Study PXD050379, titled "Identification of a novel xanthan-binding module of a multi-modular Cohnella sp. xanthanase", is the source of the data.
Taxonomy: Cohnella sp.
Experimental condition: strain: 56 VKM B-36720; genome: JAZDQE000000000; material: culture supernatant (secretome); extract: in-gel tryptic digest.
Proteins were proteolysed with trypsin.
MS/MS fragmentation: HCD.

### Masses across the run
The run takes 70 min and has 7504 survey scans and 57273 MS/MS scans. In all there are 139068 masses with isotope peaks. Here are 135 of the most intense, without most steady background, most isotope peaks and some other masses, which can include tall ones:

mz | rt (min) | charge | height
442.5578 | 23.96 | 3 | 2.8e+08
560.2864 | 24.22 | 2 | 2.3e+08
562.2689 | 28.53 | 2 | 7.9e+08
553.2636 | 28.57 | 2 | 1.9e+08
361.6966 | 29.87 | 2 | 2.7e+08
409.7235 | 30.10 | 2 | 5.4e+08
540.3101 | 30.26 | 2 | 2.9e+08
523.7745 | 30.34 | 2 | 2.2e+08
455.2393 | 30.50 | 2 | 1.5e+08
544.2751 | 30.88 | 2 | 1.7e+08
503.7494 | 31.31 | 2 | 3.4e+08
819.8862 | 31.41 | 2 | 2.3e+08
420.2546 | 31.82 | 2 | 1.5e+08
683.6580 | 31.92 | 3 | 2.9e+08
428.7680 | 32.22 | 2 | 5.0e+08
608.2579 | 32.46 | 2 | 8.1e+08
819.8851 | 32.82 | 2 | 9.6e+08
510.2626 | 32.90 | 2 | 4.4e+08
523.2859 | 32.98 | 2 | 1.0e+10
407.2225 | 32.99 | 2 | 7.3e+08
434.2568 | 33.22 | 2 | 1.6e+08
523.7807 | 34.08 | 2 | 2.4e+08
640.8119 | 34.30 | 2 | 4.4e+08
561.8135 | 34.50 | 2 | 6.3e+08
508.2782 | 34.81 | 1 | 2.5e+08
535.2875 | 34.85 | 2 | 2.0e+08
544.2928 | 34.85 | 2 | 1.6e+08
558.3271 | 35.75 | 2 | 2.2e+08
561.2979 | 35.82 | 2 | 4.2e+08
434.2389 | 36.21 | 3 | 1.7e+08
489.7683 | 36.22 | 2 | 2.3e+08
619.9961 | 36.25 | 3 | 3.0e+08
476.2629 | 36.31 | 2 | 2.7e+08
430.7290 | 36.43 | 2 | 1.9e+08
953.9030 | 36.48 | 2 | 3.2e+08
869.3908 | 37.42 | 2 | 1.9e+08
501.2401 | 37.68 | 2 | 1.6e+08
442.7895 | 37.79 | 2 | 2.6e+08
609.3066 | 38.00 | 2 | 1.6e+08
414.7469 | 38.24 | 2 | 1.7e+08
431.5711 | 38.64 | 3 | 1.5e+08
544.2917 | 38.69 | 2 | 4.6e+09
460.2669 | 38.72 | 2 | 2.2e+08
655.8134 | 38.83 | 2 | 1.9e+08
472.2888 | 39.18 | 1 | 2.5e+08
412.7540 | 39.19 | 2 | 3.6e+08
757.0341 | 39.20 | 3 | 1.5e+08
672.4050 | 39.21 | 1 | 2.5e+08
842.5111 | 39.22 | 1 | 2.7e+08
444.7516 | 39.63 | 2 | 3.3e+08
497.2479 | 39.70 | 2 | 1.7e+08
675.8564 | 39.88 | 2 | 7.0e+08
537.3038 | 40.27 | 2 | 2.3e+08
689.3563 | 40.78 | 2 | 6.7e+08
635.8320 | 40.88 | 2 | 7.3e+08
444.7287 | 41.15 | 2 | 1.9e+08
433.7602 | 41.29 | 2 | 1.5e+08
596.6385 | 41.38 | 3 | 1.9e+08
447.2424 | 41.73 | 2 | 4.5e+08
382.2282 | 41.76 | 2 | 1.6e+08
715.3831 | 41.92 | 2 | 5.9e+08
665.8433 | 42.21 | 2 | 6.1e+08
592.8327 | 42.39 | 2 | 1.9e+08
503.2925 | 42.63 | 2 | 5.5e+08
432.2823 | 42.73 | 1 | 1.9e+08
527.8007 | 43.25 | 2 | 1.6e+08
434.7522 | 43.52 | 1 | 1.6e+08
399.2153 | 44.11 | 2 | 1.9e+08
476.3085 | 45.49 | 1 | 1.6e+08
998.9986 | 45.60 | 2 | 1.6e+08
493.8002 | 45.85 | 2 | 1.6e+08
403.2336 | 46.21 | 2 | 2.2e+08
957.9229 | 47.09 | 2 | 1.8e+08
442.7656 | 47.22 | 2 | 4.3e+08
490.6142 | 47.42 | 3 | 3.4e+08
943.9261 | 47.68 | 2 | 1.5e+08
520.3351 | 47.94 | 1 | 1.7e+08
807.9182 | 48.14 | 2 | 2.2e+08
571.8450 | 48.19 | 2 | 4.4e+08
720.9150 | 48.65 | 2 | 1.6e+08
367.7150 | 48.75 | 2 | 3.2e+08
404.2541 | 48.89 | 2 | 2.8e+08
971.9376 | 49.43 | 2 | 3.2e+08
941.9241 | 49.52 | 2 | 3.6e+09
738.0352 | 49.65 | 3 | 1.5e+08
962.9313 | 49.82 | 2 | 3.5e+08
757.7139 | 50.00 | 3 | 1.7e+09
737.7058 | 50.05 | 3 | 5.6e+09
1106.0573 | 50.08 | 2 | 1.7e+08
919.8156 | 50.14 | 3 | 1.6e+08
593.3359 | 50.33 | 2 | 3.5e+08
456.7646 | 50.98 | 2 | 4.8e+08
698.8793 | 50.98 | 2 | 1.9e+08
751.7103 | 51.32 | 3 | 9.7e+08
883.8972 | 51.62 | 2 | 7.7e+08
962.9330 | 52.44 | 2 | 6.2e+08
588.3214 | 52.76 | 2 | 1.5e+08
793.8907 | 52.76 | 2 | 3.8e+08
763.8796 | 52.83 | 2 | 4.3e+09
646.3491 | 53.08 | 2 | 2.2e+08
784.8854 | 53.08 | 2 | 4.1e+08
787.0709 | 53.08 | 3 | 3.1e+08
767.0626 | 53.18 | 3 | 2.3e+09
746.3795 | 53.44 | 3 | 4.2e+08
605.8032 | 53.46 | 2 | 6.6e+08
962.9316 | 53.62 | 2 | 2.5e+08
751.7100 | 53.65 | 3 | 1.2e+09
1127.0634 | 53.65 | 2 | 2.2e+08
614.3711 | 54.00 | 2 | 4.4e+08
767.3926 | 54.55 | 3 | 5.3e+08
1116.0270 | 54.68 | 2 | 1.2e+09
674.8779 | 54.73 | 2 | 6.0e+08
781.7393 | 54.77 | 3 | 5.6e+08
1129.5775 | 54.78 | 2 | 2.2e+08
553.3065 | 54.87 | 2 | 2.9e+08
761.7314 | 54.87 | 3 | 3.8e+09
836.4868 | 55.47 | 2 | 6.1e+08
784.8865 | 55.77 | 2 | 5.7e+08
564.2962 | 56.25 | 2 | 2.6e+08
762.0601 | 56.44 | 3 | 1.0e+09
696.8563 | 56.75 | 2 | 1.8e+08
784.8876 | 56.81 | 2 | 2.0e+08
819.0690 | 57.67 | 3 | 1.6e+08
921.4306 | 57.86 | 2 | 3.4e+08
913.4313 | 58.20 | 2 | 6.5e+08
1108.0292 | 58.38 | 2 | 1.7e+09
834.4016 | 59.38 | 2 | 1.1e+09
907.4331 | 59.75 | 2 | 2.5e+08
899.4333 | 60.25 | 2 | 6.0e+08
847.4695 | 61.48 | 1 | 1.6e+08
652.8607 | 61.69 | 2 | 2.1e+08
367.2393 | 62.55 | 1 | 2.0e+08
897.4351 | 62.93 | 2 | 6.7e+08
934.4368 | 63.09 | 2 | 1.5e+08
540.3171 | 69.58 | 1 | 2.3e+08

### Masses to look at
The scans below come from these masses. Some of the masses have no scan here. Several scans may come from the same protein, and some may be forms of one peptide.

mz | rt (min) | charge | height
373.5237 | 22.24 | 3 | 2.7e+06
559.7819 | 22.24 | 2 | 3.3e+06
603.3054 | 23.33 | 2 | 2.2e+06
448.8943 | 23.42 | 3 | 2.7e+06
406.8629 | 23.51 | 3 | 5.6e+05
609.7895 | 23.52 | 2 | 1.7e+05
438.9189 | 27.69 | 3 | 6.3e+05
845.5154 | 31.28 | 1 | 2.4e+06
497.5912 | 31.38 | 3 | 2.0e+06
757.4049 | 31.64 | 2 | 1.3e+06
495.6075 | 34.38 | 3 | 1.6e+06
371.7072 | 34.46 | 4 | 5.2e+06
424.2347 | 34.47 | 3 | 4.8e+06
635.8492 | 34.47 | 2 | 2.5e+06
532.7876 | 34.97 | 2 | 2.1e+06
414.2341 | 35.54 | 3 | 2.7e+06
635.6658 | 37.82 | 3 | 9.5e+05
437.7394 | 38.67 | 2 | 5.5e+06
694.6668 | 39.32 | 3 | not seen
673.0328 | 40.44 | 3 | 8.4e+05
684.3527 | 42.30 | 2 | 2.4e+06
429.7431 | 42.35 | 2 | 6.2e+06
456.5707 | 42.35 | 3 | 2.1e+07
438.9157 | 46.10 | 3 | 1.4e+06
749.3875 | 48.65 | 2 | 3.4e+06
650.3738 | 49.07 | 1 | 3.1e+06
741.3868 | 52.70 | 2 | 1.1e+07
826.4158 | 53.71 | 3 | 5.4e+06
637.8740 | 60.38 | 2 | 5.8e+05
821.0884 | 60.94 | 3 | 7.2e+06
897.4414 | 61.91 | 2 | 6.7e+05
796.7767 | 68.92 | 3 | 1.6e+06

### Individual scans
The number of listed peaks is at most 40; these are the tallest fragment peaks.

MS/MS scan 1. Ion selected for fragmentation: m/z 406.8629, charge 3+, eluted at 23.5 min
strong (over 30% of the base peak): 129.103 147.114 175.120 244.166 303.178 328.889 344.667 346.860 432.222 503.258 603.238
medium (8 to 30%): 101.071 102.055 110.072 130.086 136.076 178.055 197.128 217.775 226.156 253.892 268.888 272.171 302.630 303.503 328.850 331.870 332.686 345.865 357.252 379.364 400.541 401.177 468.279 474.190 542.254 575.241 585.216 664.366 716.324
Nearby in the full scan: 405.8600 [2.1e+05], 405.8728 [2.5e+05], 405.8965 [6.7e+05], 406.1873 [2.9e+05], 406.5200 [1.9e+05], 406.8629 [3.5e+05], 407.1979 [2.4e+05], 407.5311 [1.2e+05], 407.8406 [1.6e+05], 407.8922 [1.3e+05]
Proposed sequence: SDRDEIAEQR
Confidence: highly likely
Protein: ATP-binding protein (KB449_14195, A0ABT6THA6, Cohnella hashimotonis)
Fragment matches:
101.071	Imm-Q
102.055	Imm-E
175.120	y1
303.178	y2
401.177	RDE internal
432.222	y3
503.258	y4
575.241	a5
603.238	b5
716.324	b6

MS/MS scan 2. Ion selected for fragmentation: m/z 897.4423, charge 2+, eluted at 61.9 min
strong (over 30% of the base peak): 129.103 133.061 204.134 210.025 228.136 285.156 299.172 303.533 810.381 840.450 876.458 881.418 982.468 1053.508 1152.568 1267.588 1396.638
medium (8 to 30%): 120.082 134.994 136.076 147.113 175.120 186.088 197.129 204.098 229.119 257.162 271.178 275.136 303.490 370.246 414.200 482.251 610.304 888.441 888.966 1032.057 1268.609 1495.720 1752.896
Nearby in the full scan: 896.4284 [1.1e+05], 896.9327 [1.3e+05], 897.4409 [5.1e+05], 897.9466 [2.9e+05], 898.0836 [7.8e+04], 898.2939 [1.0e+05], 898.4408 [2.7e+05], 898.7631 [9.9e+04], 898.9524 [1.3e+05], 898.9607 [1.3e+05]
Proposed sequence: IGGAVEDVATAAEQFMGK
Confidence: almost certain
Protein: Flotillin family protein (KB449_15910, A0ABT6TI35, Cohnella hashimotonis)
Fragment matches:
120.082	Imm-F
129.103	y1-H2O
147.113	y1
186.088	GGA internal
204.134	y2
228.136	b3
229.119	VE internal
271.178	a4
285.156	GGAV internal
299.172	b4
482.251	y4
610.304	y5
810.381	y7
881.418	y8
888.441	parent-H2O^2+
982.468	y9
1053.508	y10
1152.568	y11
1267.588	y12
1396.638	y13
1495.720	y14

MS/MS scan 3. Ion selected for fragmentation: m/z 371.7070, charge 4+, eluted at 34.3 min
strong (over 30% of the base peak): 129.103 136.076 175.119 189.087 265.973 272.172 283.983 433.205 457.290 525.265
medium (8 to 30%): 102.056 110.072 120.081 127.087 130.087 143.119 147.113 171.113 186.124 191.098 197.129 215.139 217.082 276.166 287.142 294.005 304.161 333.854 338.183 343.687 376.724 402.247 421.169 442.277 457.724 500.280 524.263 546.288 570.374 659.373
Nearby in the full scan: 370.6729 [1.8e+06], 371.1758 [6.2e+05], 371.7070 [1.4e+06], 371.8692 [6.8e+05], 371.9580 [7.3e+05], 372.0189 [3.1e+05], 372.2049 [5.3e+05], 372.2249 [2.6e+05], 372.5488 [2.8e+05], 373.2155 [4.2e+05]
Proposed sequence: DKHGYLEALGKPR
Confidence: almost certain
Protein: Flotillin family protein (KB449_15910, A0ABT6TI35, Cohnella hashimotonis)
Fragment matches:
102.056	Imm-E
110.072	Imm-H
136.076	Imm-Y
175.119	y1
191.098	b3^2+
272.172	y2
376.724	y7-H2O^2+
442.277	y8^2+
457.290	y4
457.724	b8^2+
570.374	y5

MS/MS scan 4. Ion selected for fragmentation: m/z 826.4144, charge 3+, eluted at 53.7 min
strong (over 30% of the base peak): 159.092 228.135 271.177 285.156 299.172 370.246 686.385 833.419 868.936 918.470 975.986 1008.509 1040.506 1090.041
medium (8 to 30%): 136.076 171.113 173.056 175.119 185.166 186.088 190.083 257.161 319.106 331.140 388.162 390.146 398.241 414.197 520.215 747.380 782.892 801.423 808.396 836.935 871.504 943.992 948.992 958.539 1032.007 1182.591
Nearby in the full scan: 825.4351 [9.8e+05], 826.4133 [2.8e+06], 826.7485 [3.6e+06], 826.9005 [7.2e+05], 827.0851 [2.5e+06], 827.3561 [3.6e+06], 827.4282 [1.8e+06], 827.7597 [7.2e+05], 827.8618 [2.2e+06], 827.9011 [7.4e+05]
Proposed sequence: IGGAVEDVATAAEQFM[Oxidation]GKPTEALR
Confidence: highly likely
Protein: Flotillin family protein (KB449_15910, A0ABT6TI35, Cohnella hashimotonis)
Fragment matches:
171.113	b2
175.119	y1
186.088	GGA internal
228.135	b3
271.177	y2-NH3
285.156	GGAV internal
299.172	b4
370.246	a5
398.241	b5
686.385	y6
747.380	y13^2+
782.892	y14^2+
801.423	y15-CH4SO^2+
833.419	y15^2+
836.935	y16-CH4SO^2+
868.936	y16^2+
871.504	y8
918.470	y17^2+
943.992	y18-CH4SO^2+
975.986	y18^2+
1008.509	y19-CH4SO^2+
1040.506	y19^2+
1090.041	y20^2+
1182.591	y23^2+

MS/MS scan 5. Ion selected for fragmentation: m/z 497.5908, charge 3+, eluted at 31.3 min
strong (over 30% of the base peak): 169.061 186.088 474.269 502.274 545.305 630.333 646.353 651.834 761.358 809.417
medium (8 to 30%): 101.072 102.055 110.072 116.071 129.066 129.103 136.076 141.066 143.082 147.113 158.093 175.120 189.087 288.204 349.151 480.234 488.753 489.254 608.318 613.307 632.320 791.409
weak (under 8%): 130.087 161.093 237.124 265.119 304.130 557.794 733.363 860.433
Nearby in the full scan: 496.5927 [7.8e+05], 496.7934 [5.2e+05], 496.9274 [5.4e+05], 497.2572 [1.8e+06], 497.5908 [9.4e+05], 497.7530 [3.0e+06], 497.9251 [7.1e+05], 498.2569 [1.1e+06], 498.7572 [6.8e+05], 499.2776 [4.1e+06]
Proposed sequence: ERFAQEVQGQAAR as its M+1 isotope
Confidence: highly likely
Protein: Flotillin family protein (KB449_15910, A0ABT6TI35, Cohnella hashimotonis)
Fragment matches:
101.072	Imm-Q
102.055	a1
158.093	y1-NH3
175.120	y1
502.274	y5
613.307	y6-NH3
630.333	y6
632.320	b5
733.363	a6
761.358	b6
860.433	b7

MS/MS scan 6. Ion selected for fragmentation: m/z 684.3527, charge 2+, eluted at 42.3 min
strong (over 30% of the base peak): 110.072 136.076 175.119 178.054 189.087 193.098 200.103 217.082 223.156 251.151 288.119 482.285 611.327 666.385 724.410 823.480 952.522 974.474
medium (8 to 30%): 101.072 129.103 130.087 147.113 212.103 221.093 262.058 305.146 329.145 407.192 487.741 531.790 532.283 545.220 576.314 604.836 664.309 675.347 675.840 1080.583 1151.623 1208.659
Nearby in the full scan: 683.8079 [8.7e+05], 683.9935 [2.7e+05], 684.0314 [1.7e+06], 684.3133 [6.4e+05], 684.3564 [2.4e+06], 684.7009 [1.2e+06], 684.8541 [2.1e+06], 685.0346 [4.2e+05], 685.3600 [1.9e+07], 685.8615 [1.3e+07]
Proposed sequence: SEAQEVLEGHLR
Confidence: almost certain
Protein: Flotillin family protein (KB449_15910, A0ABT6TI35, Cohnella hashimotonis)
Fragment matches:
101.072	Imm-Q
110.072	Imm-H
175.119	y1
189.087	a2
200.103	AQ internal
217.082	b2
223.156	HL-CO internal
251.151	HL internal
288.119	b3
329.145	EAQ internal
482.285	y4
531.790	y9-H2O^2+
532.283	y9-NH3^2+
545.220	b5
576.314	y10^2+
611.327	y5
675.347	parent-H2O^2+
675.840	parent-NH3^2+
724.410	y6
823.480	y7
952.522	y8
1080.583	y9
1151.623	y10

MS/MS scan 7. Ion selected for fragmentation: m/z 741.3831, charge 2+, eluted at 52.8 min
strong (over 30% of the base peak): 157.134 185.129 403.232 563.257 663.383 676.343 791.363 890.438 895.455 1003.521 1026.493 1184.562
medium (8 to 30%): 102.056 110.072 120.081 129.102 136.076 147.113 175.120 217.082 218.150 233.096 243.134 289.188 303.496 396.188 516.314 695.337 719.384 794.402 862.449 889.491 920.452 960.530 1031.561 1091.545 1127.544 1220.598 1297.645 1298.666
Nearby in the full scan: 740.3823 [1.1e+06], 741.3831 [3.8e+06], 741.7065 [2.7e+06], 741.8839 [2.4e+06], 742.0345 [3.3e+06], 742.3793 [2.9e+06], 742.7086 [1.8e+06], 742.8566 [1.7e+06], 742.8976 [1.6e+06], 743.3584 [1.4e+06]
Proposed sequence: AILGTMTVEEVYR
Confidence: highly likely
Protein: Flotillin family protein (KB449_15910, A0ABT6TI35, Cohnella hashimotonis)
Fragment matches:
102.056	Imm-E
136.076	Imm-Y
157.134	a2
175.120	y1
185.129	b2
695.337	y5
794.402	y6
895.455	y7
1026.493	y8
1127.544	y9
1184.562	y10
1297.645	y11

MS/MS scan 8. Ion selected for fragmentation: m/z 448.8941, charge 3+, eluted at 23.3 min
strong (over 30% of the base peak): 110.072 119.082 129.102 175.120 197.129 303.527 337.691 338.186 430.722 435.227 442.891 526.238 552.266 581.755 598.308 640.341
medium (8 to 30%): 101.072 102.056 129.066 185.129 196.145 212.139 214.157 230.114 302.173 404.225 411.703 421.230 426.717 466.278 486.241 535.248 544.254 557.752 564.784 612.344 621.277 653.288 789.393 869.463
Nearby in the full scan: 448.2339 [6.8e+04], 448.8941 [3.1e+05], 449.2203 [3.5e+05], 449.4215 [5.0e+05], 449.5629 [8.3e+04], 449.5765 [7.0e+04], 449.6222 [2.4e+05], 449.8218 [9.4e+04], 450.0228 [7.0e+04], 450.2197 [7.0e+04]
Proposed sequence: QINEADAHKYR
Confidence: almost certain
Protein: Flotillin family protein (KB449_15910, A0ABT6TI35, Cohnella hashimotonis)
Fragment matches:
101.072	a1
102.056	Imm-E
110.072	Imm-H
175.120	y1
214.157	a2
302.173	y4^2+
337.691	y5^2+
338.186	y2
430.722	y7^2+
442.891	parent-H2O^3+
466.278	y3
486.241	y8-H2O^2+
552.266	y9^2+
653.288	b6-H2O
789.393	y6

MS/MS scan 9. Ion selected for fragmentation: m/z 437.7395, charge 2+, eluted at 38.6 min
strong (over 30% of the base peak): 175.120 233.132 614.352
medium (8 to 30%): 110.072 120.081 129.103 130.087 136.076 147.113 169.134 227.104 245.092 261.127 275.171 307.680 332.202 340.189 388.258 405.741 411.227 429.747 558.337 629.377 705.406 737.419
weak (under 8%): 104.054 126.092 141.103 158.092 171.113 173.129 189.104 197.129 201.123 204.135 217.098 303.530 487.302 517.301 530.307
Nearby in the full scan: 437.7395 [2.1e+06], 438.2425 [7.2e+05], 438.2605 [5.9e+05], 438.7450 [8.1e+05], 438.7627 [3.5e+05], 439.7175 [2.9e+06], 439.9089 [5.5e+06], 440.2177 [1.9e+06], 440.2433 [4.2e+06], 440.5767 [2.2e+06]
Proposed sequence: M[Oxidation]LPELAGK
Confidence: almost certain
Protein: Flotillin family protein (KB449_15910, A0ABT6TI35, Cohnella hashimotonis)
Fragment matches:
104.054	Imm-M
129.103	y1-H2O
130.087	y1-NH3
147.113	y1
197.129	b2-CH4SO
204.135	y2
227.104	PE internal
233.132	a2
261.127	b2
275.171	y3
307.680	y6^2+
340.189	LPE internal
388.258	y4
405.741	parent-CH4SO^2+
411.227	PELA internal
517.301	y5
614.352	y6

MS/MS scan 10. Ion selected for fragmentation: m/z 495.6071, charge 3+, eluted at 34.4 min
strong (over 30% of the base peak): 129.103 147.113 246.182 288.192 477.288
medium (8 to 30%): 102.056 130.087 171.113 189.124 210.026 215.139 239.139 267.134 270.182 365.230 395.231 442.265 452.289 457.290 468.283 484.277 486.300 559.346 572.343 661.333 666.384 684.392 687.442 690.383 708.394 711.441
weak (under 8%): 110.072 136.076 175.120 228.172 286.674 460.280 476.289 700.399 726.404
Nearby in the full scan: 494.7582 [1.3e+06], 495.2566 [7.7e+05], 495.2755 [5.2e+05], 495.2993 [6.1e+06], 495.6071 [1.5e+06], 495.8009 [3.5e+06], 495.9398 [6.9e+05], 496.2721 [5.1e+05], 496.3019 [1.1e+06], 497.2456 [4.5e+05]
Proposed sequence: DKHGYLEALGKPR as its M+1 isotope
Confidence: about even
Protein: Flotillin family protein (KB449_15910, A0ABT6TI35, Cohnella hashimotonis), if the peptide is right
Fragment matches:
102.056	Imm-E
110.072	Imm-H
136.076	Imm-Y
175.120	y1
442.265	y8^2+
457.290	y4

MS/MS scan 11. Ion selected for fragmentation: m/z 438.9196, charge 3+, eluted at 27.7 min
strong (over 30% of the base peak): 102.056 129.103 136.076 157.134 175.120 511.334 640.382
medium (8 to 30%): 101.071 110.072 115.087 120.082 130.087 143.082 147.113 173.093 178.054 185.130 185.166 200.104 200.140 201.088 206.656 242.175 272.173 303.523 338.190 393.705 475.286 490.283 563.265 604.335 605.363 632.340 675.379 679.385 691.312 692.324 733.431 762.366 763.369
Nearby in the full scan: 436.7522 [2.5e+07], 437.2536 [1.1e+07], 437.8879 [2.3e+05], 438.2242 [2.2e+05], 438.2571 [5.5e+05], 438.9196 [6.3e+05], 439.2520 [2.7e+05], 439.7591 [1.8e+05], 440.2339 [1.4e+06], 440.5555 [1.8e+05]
Proposed sequence: LRGLAEAEAKEK
Confidence: highly likely
Protein: Flotillin family protein (KB449_15910, A0ABT6TI35, Cohnella hashimotonis)
Fragment matches:
102.056	Imm-E
129.103	y1-H2O
130.087	y1-NH3
147.113	y1
338.190	y6^2+
393.705	y7-H2O^2+
475.286	y4
511.334	b5
604.335	y5
640.382	b6
675.379	y6

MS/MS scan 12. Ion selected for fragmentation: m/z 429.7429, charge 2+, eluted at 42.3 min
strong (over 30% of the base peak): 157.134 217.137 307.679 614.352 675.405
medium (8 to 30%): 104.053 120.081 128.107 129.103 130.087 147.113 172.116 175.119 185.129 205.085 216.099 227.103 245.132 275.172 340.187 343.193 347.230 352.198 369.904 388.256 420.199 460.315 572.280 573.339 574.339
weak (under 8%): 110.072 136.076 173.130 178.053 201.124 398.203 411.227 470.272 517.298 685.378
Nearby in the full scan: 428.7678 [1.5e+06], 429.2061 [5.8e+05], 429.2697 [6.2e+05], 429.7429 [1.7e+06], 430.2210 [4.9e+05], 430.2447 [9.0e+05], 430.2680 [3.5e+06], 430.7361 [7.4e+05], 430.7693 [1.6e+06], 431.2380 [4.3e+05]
Compared with scan 9, this peptide measures about 15.99 Da lighter. Shared peaks include scan 9's y1, y3, y4, y5, y6 and y6^2+. Shifted by that mass: that scan's b2 to 245.132.
Proposed sequence: MLPELAGK
Confidence: almost certain
Protein: Flotillin family protein (KB449_15910, A0ABT6TI35, Cohnella hashimotonis)
Fragment matches:
104.053	Imm-M
129.103	y1-H2O
130.087	y1-NH3
147.113	y1
217.137	a2
245.132	b2
275.172	y3
307.679	y6^2+
340.187	LPE internal
388.256	y4
411.227	PELA internal
517.298	y5
614.352	y6

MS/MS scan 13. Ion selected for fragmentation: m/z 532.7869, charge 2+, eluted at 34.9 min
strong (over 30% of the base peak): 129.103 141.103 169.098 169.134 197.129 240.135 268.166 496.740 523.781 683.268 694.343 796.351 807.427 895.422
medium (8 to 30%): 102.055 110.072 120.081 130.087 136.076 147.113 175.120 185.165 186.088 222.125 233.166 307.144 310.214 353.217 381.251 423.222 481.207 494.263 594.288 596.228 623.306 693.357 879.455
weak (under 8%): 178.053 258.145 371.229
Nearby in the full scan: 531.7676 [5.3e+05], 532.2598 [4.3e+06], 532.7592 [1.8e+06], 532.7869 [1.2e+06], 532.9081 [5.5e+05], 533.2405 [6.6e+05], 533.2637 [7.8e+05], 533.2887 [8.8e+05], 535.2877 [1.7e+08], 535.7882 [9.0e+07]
Proposed sequence: EKLAQ[Deamidated]AFEK
Confidence: almost certain
Protein: Flotillin family protein (KB449_15910, A0ABT6TI35, Cohnella hashimotonis)
Fragment matches:
102.055	a1
120.081	Imm-F
129.103	y1-H2O
130.087	y1-NH3
147.113	y1
240.135	b2-H2O
258.145	b2
353.217	b3-H2O
371.229	b3
423.222	y3
494.263	y4
523.781	parent-H2O^2+
623.306	y5
694.343	y6
807.427	y7

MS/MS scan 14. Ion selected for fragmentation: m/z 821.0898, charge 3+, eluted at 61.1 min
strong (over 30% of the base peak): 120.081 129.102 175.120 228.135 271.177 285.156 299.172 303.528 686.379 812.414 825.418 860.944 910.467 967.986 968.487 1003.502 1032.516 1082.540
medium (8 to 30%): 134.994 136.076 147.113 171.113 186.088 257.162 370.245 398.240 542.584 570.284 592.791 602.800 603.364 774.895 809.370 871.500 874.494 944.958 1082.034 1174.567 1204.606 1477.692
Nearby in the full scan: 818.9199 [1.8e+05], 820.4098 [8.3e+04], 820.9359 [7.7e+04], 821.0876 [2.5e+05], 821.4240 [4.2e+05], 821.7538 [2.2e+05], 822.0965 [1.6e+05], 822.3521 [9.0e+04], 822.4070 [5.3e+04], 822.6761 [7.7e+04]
Relative to scan 4, the neutral mass is about 15.97 Da lighter. Recurring here: that scan's b2, b3, b4, b5, y1, y6 and y8. Moved by the same mass, divided by the ion's charge: scan 4's y14^2+ to 774.895, y15^2+ to 825.418, y16^2+ to 860.944, y17^2+ to 910.467, y18^2+ to 967.986.
Proposed sequence: IGGAVEDVATAAEQFMGKPTEALR
Confidence: almost certain
Protein: Flotillin family protein (KB449_15910, A0ABT6TI35, Cohnella hashimotonis)
Fragment matches:
120.081	Imm-F
171.113	b2
175.120	y1
186.088	GGA internal
228.135	b3
271.177	y2-NH3
285.156	GGAV internal
299.172	b4
370.245	a5
398.240	b5
686.379	y6
774.895	y14^2+
812.414	b9
825.418	y15^2+
860.944	y16^2+
871.500	y8
910.467	y17^2+
967.986	y18^2+
968.487	y18^2+ iso1
1032.516	y19^2+
1082.034	y20^2+
1082.540	y20^2+ iso1
1174.567	y23^2+

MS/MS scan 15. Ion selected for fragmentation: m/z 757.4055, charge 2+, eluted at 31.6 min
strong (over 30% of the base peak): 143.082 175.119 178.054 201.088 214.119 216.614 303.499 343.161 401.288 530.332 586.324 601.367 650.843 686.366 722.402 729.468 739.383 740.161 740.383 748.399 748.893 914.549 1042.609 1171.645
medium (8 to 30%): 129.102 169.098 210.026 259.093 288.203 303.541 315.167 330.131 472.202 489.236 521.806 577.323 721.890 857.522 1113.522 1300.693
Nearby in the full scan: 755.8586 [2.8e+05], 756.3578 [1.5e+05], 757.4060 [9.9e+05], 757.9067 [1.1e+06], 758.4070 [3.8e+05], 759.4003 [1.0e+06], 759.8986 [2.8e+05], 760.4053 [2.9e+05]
Proposed sequence: AAAEEQGQKAELLR
Confidence: almost certain
Protein: Flotillin family protein (KB449_15910, A0ABT6TI35, Cohnella hashimotonis)
Fragment matches:
143.082	b2
175.119	y1
201.088	AE internal
214.119	b3
259.093	EE internal
288.203	y2
315.167	a4
330.131	AEE internal
343.161	b4
401.288	y3
472.202	b5
521.806	y9^2+
530.332	y4
577.323	y10-H2O^2+
586.324	y10^2+
601.367	y5
650.843	y11^2+
686.366	y12^2+
721.890	y13^2+
729.468	y6
748.399	parent-H2O^2+
748.893	parent-NH3^2+
857.522	y7
914.549	y8
1042.609	y9
1113.522	b11
1171.645	y10
1300.693	y11

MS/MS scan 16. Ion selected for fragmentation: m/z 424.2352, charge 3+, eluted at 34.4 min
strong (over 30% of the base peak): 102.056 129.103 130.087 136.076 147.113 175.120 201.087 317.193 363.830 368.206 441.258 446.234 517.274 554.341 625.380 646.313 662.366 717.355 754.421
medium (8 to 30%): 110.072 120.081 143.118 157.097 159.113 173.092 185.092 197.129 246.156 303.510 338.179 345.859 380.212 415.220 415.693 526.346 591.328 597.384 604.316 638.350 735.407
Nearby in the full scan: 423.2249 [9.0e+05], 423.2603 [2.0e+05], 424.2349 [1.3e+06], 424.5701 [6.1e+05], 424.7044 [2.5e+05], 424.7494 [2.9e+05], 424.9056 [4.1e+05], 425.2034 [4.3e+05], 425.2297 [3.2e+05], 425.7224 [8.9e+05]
Proposed sequence: RLNGLAEAEAAR
Confidence: almost certain
Protein: Flotillin family protein (KB449_15910, A0ABT6TI35, Cohnella hashimotonis)
Fragment matches:
102.056	Imm-E
175.120	y1
246.156	y2
317.193	y3
441.258	b4
446.234	y4
517.274	y5
526.346	a5
554.341	b5
597.384	a6
625.380	b6
646.313	y6
717.355	y7
754.421	b7

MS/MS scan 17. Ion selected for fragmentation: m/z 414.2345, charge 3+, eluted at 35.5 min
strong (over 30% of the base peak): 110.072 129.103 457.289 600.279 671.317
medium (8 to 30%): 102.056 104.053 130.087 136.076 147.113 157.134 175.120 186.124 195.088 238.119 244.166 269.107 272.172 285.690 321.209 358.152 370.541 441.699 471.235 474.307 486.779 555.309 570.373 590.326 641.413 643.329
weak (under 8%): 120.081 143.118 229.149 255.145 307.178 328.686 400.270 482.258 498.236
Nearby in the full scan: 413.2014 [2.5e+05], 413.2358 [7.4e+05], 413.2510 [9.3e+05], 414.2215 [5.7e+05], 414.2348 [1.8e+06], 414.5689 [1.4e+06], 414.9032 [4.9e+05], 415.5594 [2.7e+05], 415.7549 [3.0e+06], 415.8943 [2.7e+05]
Against scan 3, the neutral mass is about 243.12 Da lighter. The peaks in common include scan 3's y1, y2, y4 and y5.
Proposed sequence: HGYLEALGKPR
Confidence: almost certain
Protein: Flotillin family protein (KB449_15910, A0ABT6TI35, Cohnella hashimotonis)
Fragment matches:
102.056	Imm-E
110.072	Imm-H
136.076	Imm-Y
175.120	y1
186.124	GK internal
195.088	b2
229.149	y4^2+
255.145	y2-NH3
272.172	y2
285.690	y5^2+
321.209	y6^2+
358.152	b3
400.270	y3
457.289	y4
471.235	b4
570.373	y5
600.279	b5
641.413	y6
671.317	b6

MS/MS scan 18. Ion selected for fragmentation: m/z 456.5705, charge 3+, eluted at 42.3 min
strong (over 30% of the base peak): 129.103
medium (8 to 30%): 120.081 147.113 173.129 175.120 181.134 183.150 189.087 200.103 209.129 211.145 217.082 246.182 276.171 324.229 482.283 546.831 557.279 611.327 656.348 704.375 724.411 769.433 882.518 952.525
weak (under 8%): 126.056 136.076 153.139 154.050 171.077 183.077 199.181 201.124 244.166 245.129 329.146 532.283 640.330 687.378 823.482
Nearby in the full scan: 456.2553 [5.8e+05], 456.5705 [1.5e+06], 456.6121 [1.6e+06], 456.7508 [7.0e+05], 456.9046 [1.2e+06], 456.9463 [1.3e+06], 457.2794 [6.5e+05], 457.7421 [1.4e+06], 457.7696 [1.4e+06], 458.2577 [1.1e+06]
The same neutral mass as scan 6, in a different charge state and at about the same time. Recurring here: that scan's b2, y1, y4, y5, y6, y7 and y8.
Proposed sequence: SEAQEVLEGHLR
Confidence: almost certain
Protein: Flotillin family protein (KB449_15910, A0ABT6TI35, Cohnella hashimotonis)
Fragment matches:
175.120	y1
189.087	a2
217.082	b2
329.146	EAQ internal
482.283	y4
532.283	y9-NH3^2+
611.327	y5
724.411	y6
823.482	y7
952.525	y8

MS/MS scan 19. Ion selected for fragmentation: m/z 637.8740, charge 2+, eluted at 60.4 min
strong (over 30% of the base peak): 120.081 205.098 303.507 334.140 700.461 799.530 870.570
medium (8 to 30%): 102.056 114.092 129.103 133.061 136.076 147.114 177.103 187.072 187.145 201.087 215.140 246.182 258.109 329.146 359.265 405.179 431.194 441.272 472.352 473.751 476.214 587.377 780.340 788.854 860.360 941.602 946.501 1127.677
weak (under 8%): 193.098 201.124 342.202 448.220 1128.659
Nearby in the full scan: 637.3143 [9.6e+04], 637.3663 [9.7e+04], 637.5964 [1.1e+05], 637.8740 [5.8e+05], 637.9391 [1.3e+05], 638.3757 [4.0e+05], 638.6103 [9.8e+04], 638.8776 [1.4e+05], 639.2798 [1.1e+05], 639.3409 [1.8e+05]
Proposed sequence: FGEAAVLDIIVK
Confidence: almost certain
Protein: Flotillin family protein (KB449_15910, A0ABT6TI35, Cohnella hashimotonis)
Fragment matches:
102.056	Imm-E
120.081	Imm-F
129.103	y1-H2O
147.114	y1
177.103	a2
187.072	GE internal
201.087	EA internal
205.098	b2
246.182	y2
258.109	GEA internal
329.146	GEAA internal
334.140	b3
342.202	LDI internal
359.265	y3
405.179	b4
441.272	VLDI internal
448.220	a5
472.352	y4
476.214	b5
587.377	y5
700.461	y6
799.530	y7
870.570	y8
941.602	y9
1127.677	y11

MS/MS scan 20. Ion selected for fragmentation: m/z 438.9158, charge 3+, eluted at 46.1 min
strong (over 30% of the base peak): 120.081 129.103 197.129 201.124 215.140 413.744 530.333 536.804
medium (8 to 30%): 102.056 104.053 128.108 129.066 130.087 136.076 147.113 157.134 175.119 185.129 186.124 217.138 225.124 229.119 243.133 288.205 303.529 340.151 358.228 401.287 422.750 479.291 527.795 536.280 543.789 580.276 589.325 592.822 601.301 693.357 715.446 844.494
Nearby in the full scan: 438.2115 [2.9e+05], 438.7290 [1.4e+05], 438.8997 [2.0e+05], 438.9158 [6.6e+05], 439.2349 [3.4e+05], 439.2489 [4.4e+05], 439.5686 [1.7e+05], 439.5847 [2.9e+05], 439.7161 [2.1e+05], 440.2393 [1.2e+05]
Proposed sequence: EIDLEGKEILR
Confidence: almost certain
Protein: Flotillin family protein (KB449_15910, A0ABT6TI35, Cohnella hashimotonis)
Fragment matches:
102.056	a1
175.119	y1
186.124	GK internal
201.124	ID-CO internal
215.140	a2
225.124	b2-H2O
229.119	ID internal
243.133	b2
288.205	y2
340.151	b3-H2O
358.228	y6^2+
401.287	y3
413.744	y7-H2O^2+
422.750	y7^2+
479.291	y8^2+
527.795	y9-H2O^2+
530.333	y4
536.804	y9^2+
715.446	y6
844.494	y7

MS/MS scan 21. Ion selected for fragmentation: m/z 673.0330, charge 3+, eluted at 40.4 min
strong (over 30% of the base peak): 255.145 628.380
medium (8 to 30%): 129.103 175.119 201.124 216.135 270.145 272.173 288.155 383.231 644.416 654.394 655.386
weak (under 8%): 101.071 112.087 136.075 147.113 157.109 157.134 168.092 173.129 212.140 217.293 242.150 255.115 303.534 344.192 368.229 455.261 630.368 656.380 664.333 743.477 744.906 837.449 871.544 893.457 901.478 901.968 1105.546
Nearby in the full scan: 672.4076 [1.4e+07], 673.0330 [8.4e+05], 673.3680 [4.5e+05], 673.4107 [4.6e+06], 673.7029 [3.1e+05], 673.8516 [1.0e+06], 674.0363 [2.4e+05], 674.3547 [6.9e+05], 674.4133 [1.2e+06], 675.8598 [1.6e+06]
Proposed sequence: SKQSVVEEQMQVEIVRK
Confidence: highly likely
Protein: Flotillin family protein (KB449_15910, A0ABT6TI35, Cohnella hashimotonis)
Fragment matches:
101.071	Imm-Q
112.087	Imm-R-NH3
129.103	y1-H2O
147.113	y1
216.135	b2
344.192	b3
644.416	y5
743.477	y6
837.449	y14^2+
871.544	y7
901.478	y15^2+

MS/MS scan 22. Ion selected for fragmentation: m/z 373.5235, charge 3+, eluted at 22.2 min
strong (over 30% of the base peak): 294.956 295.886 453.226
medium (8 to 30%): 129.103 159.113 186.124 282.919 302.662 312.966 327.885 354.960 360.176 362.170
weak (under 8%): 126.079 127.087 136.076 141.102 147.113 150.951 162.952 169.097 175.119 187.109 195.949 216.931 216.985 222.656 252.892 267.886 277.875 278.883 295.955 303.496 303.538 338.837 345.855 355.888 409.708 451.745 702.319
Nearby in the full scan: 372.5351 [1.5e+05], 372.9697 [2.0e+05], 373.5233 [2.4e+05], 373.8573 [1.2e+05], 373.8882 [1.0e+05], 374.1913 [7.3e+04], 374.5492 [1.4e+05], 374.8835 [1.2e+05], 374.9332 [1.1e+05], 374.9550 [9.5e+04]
Proposed sequence: NVSVDESGRR
Confidence: almost certain
Protein: Flotillin family protein (KB449_15910, A0ABT6TI35, Cohnella hashimotonis)
Fragment matches:
175.119	y1
186.124	a2
302.662	y5^2+
360.176	y6^2+
409.708	y7^2+
453.226	y8^2+
702.319	y6-NH3

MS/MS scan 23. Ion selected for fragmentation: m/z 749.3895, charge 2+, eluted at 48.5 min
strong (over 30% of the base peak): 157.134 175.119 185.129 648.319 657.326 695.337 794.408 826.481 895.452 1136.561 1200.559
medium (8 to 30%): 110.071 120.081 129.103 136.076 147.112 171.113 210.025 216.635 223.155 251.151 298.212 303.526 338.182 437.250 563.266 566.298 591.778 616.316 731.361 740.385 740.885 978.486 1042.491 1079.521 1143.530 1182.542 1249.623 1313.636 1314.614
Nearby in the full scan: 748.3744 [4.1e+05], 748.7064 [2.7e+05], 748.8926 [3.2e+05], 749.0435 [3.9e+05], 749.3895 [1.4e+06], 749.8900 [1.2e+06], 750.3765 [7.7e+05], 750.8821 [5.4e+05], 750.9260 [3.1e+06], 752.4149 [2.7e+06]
Compared with scan 7, the neutral mass is about 16.01 Da heavier. The peaks in common include scan 7's b2, y1, y5, y6 and y7. Shifted by that mass: scan 7's y8 to 1042.491, y10 to 1200.559, y11 to 1313.636.
Proposed sequence: AILGTM[Oxidation]TVEEVYR
Confidence: almost certain
Protein: Flotillin family protein (KB449_15910, A0ABT6TI35, Cohnella hashimotonis)
Fragment matches:
136.076	Imm-Y
157.134	a2
171.113	LG internal
175.119	y1
185.129	b2
298.212	b3
338.182	y2
437.250	y3
563.266	y9-H2O^2+
566.298	y4
591.778	y10-H2O^2+
648.319	y11-H2O^2+
657.326	y11^2+
695.337	y5
740.385	parent-H2O^2+
740.885	parent-H2O^2+ iso1
794.408	y6
895.452	y7
978.486	y8-CH4SO
1042.491	y8
1136.561	y10-CH4SO
1143.530	y9
1182.542	y10-H2O
1200.559	y10
1313.636	y11

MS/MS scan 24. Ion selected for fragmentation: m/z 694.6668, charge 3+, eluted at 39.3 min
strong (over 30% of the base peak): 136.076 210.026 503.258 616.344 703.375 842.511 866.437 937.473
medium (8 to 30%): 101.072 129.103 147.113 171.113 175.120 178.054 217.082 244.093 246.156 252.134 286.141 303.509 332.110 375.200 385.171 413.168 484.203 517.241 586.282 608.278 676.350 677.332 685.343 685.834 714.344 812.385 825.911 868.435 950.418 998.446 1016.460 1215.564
Proposed sequence: ESDVAKAEADQAYSIQEAR as its M+1 isotope
Confidence: almost certain
Protein: Flotillin family protein (KB449_15910, A0ABT6TI35, Cohnella hashimotonis)
Fragment matches:
101.072	Imm-Q
136.076	Imm-Y
171.113	VA internal
175.120	y1
217.082	b2
244.093	DQ internal
246.156	y2
252.134	y4^2+
286.141	DVA internal
332.110	b3
375.200	y3
413.168	b4-H2O
484.203	b5-H2O
503.258	y4
608.278	b12^2+
616.344	y5
703.375	y6
812.385	b8-H2O
825.911	y15^2+
866.437	y7
937.473	y8
998.446	b10-H2O
1016.460	b10
1215.564	b12

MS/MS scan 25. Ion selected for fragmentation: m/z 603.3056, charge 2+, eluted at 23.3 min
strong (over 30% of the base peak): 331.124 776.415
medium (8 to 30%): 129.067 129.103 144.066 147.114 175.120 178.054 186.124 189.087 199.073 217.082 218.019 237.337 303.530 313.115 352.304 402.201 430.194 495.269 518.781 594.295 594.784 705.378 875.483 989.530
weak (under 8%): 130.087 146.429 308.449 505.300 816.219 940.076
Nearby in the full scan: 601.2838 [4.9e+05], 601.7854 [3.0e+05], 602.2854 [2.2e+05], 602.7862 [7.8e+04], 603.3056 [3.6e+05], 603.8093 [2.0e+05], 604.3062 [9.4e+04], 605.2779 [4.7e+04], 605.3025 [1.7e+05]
Proposed sequence: DTNVAEATKEK
Confidence: almost certain
Protein: Flotillin family protein (KB449_15910, A0ABT6TI35, Cohnella hashimotonis)
Fragment matches:
129.103	y1-H2O
130.087	y1-NH3
147.114	y1
189.087	a2
199.073	b2-H2O
217.082	b2
313.115	b3-H2O
331.124	b3
402.201	a4
430.194	b4
495.269	y9^2+
505.300	y4
594.295	parent-H2O^2+
594.784	parent-NH3^2+
705.378	y6
776.415	y7
875.483	y8
989.530	y9

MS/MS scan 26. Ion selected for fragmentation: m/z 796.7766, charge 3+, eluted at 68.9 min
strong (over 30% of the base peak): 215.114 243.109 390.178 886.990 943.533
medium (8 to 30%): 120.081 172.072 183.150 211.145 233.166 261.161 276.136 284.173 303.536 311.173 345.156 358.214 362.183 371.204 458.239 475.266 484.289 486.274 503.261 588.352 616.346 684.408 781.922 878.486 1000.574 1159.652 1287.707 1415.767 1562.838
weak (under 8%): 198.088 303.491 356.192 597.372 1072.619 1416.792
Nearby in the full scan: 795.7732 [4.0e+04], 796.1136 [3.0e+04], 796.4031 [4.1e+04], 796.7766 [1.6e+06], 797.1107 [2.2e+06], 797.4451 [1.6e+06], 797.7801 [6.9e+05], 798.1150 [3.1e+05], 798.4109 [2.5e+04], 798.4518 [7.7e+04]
Proposed sequence: no confident match

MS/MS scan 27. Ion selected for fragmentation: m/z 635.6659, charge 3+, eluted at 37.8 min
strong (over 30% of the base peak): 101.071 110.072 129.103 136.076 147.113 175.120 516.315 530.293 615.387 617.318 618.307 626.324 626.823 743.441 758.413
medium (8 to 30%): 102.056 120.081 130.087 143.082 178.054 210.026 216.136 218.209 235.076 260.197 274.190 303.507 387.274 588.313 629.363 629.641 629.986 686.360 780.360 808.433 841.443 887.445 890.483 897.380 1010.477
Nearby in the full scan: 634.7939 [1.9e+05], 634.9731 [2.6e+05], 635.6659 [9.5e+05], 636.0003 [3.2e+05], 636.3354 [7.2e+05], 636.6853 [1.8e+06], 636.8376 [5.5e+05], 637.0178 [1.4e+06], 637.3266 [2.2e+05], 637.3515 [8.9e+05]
Proposed sequence: SKQSVVEEQM[Oxidation]QVEIVR
Confidence: almost certain
Protein: Flotillin family protein (KB449_15910, A0ABT6TI35, Cohnella hashimotonis)
Fragment matches:
101.071	Imm-Q
102.056	Imm-E
175.120	y1
216.136	b2
274.190	y2
387.274	y3
516.315	y4
530.293	b5
615.387	y5
629.363	b6
629.986	parent-NH3^3+
743.441	y6
758.413	b7
887.445	b8
890.483	y7

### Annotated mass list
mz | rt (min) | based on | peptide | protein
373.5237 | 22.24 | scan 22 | NVSVDESGRR | Flotillin family protein (A0ABT6TI35)
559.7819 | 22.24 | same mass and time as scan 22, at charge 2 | NVSVDESGRR | Flotillin family protein (A0ABT6TI35)
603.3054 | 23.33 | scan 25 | DTNVAEATKEK | Flotillin family protein (A0ABT6TI35)
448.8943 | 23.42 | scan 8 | QINEADAHKYR | Flotillin family protein (A0ABT6TI35)
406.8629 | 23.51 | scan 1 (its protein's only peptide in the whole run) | SDRDEIAEQR | ATP-binding protein (A0ABT6THA6) (rests on one peptide)
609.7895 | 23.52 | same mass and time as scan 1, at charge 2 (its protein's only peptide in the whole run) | SDRDEIAEQR | ATP-binding protein (A0ABT6THA6) (rests on one peptide)
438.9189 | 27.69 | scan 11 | LRGLAEAEAKEK | Flotillin family protein (A0ABT6TI35)
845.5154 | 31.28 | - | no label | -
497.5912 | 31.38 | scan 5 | ERFAQEVQGQAAR as its M+1 isotope | Flotillin family protein (A0ABT6TI35)
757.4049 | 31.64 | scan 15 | AAAEEQGQKAELLR | Flotillin family protein (A0ABT6TI35)
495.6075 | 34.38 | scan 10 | DKHGYLEALGKPR as its M+1 isotope (only a guess) | Flotillin family protein (A0ABT6TI35), if the peptide is right
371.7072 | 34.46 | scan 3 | DKHGYLEALGKPR | Flotillin family protein (A0ABT6TI35)
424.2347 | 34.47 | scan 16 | RLNGLAEAEAAR | Flotillin family protein (A0ABT6TI35)
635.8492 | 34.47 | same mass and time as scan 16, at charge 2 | RLNGLAEAEAAR | Flotillin family protein (A0ABT6TI35)
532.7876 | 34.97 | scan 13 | EKLAQ[Deamidated]AFEK | Flotillin family protein (A0ABT6TI35)
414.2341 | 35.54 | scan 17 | HGYLEALGKPR | Flotillin family protein (A0ABT6TI35)
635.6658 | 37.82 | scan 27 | SKQSVVEEQM[Oxidation]QVEIVR | Flotillin family protein (A0ABT6TI35)
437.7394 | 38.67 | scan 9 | M[Oxidation]LPELAGK | Flotillin family protein (A0ABT6TI35)
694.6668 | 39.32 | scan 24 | ESDVAKAEADQAYSIQEAR as its M+1 isotope | Flotillin family protein (A0ABT6TI35)
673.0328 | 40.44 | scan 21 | SKQSVVEEQMQVEIVRK | Flotillin family protein (A0ABT6TI35)
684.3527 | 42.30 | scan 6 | SEAQEVLEGHLR | Flotillin family protein (A0ABT6TI35)
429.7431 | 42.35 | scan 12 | MLPELAGK | Flotillin family protein (A0ABT6TI35)
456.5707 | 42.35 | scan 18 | SEAQEVLEGHLR | Flotillin family protein (A0ABT6TI35)
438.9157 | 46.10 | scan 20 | EIDLEGKEILR | Flotillin family protein (A0ABT6TI35)
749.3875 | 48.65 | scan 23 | AILGTM[Oxidation]TVEEVYR | Flotillin family protein (A0ABT6TI35)
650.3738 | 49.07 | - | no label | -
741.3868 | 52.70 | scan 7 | AILGTMTVEEVYR | Flotillin family protein (A0ABT6TI35)
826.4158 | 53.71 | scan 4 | IGGAVEDVATAAEQFM[Oxidation]GKPTEALR | Flotillin family protein (A0ABT6TI35)
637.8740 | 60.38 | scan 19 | FGEAAVLDIIVK | Flotillin family protein (A0ABT6TI35)
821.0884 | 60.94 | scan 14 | IGGAVEDVATAAEQFMGKPTEALR | Flotillin family protein (A0ABT6TI35)
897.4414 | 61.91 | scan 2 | IGGAVEDVATAAEQFMGK | Flotillin family protein (A0ABT6TI35)
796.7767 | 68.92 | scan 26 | no label | -

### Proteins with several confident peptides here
- Scans 2, 3, 4, 5, 6, 7, 8, 9, 11, 12, 13, 14, 15, 16, 17, 18, 19, 20, 21, 22, 23, 24, 25 and 27: 20 peptides of Flotillin family protein (KB449_15910, A0ABT6TI35, Cohnella hashimotonis). These scans cover residues 49-58, 111-159, 162-174, 193-205, 229-253, 263-298, 301-311, 342-352, 365-376 and 388-426 of its 514 residues. Scan 10 may belong here too.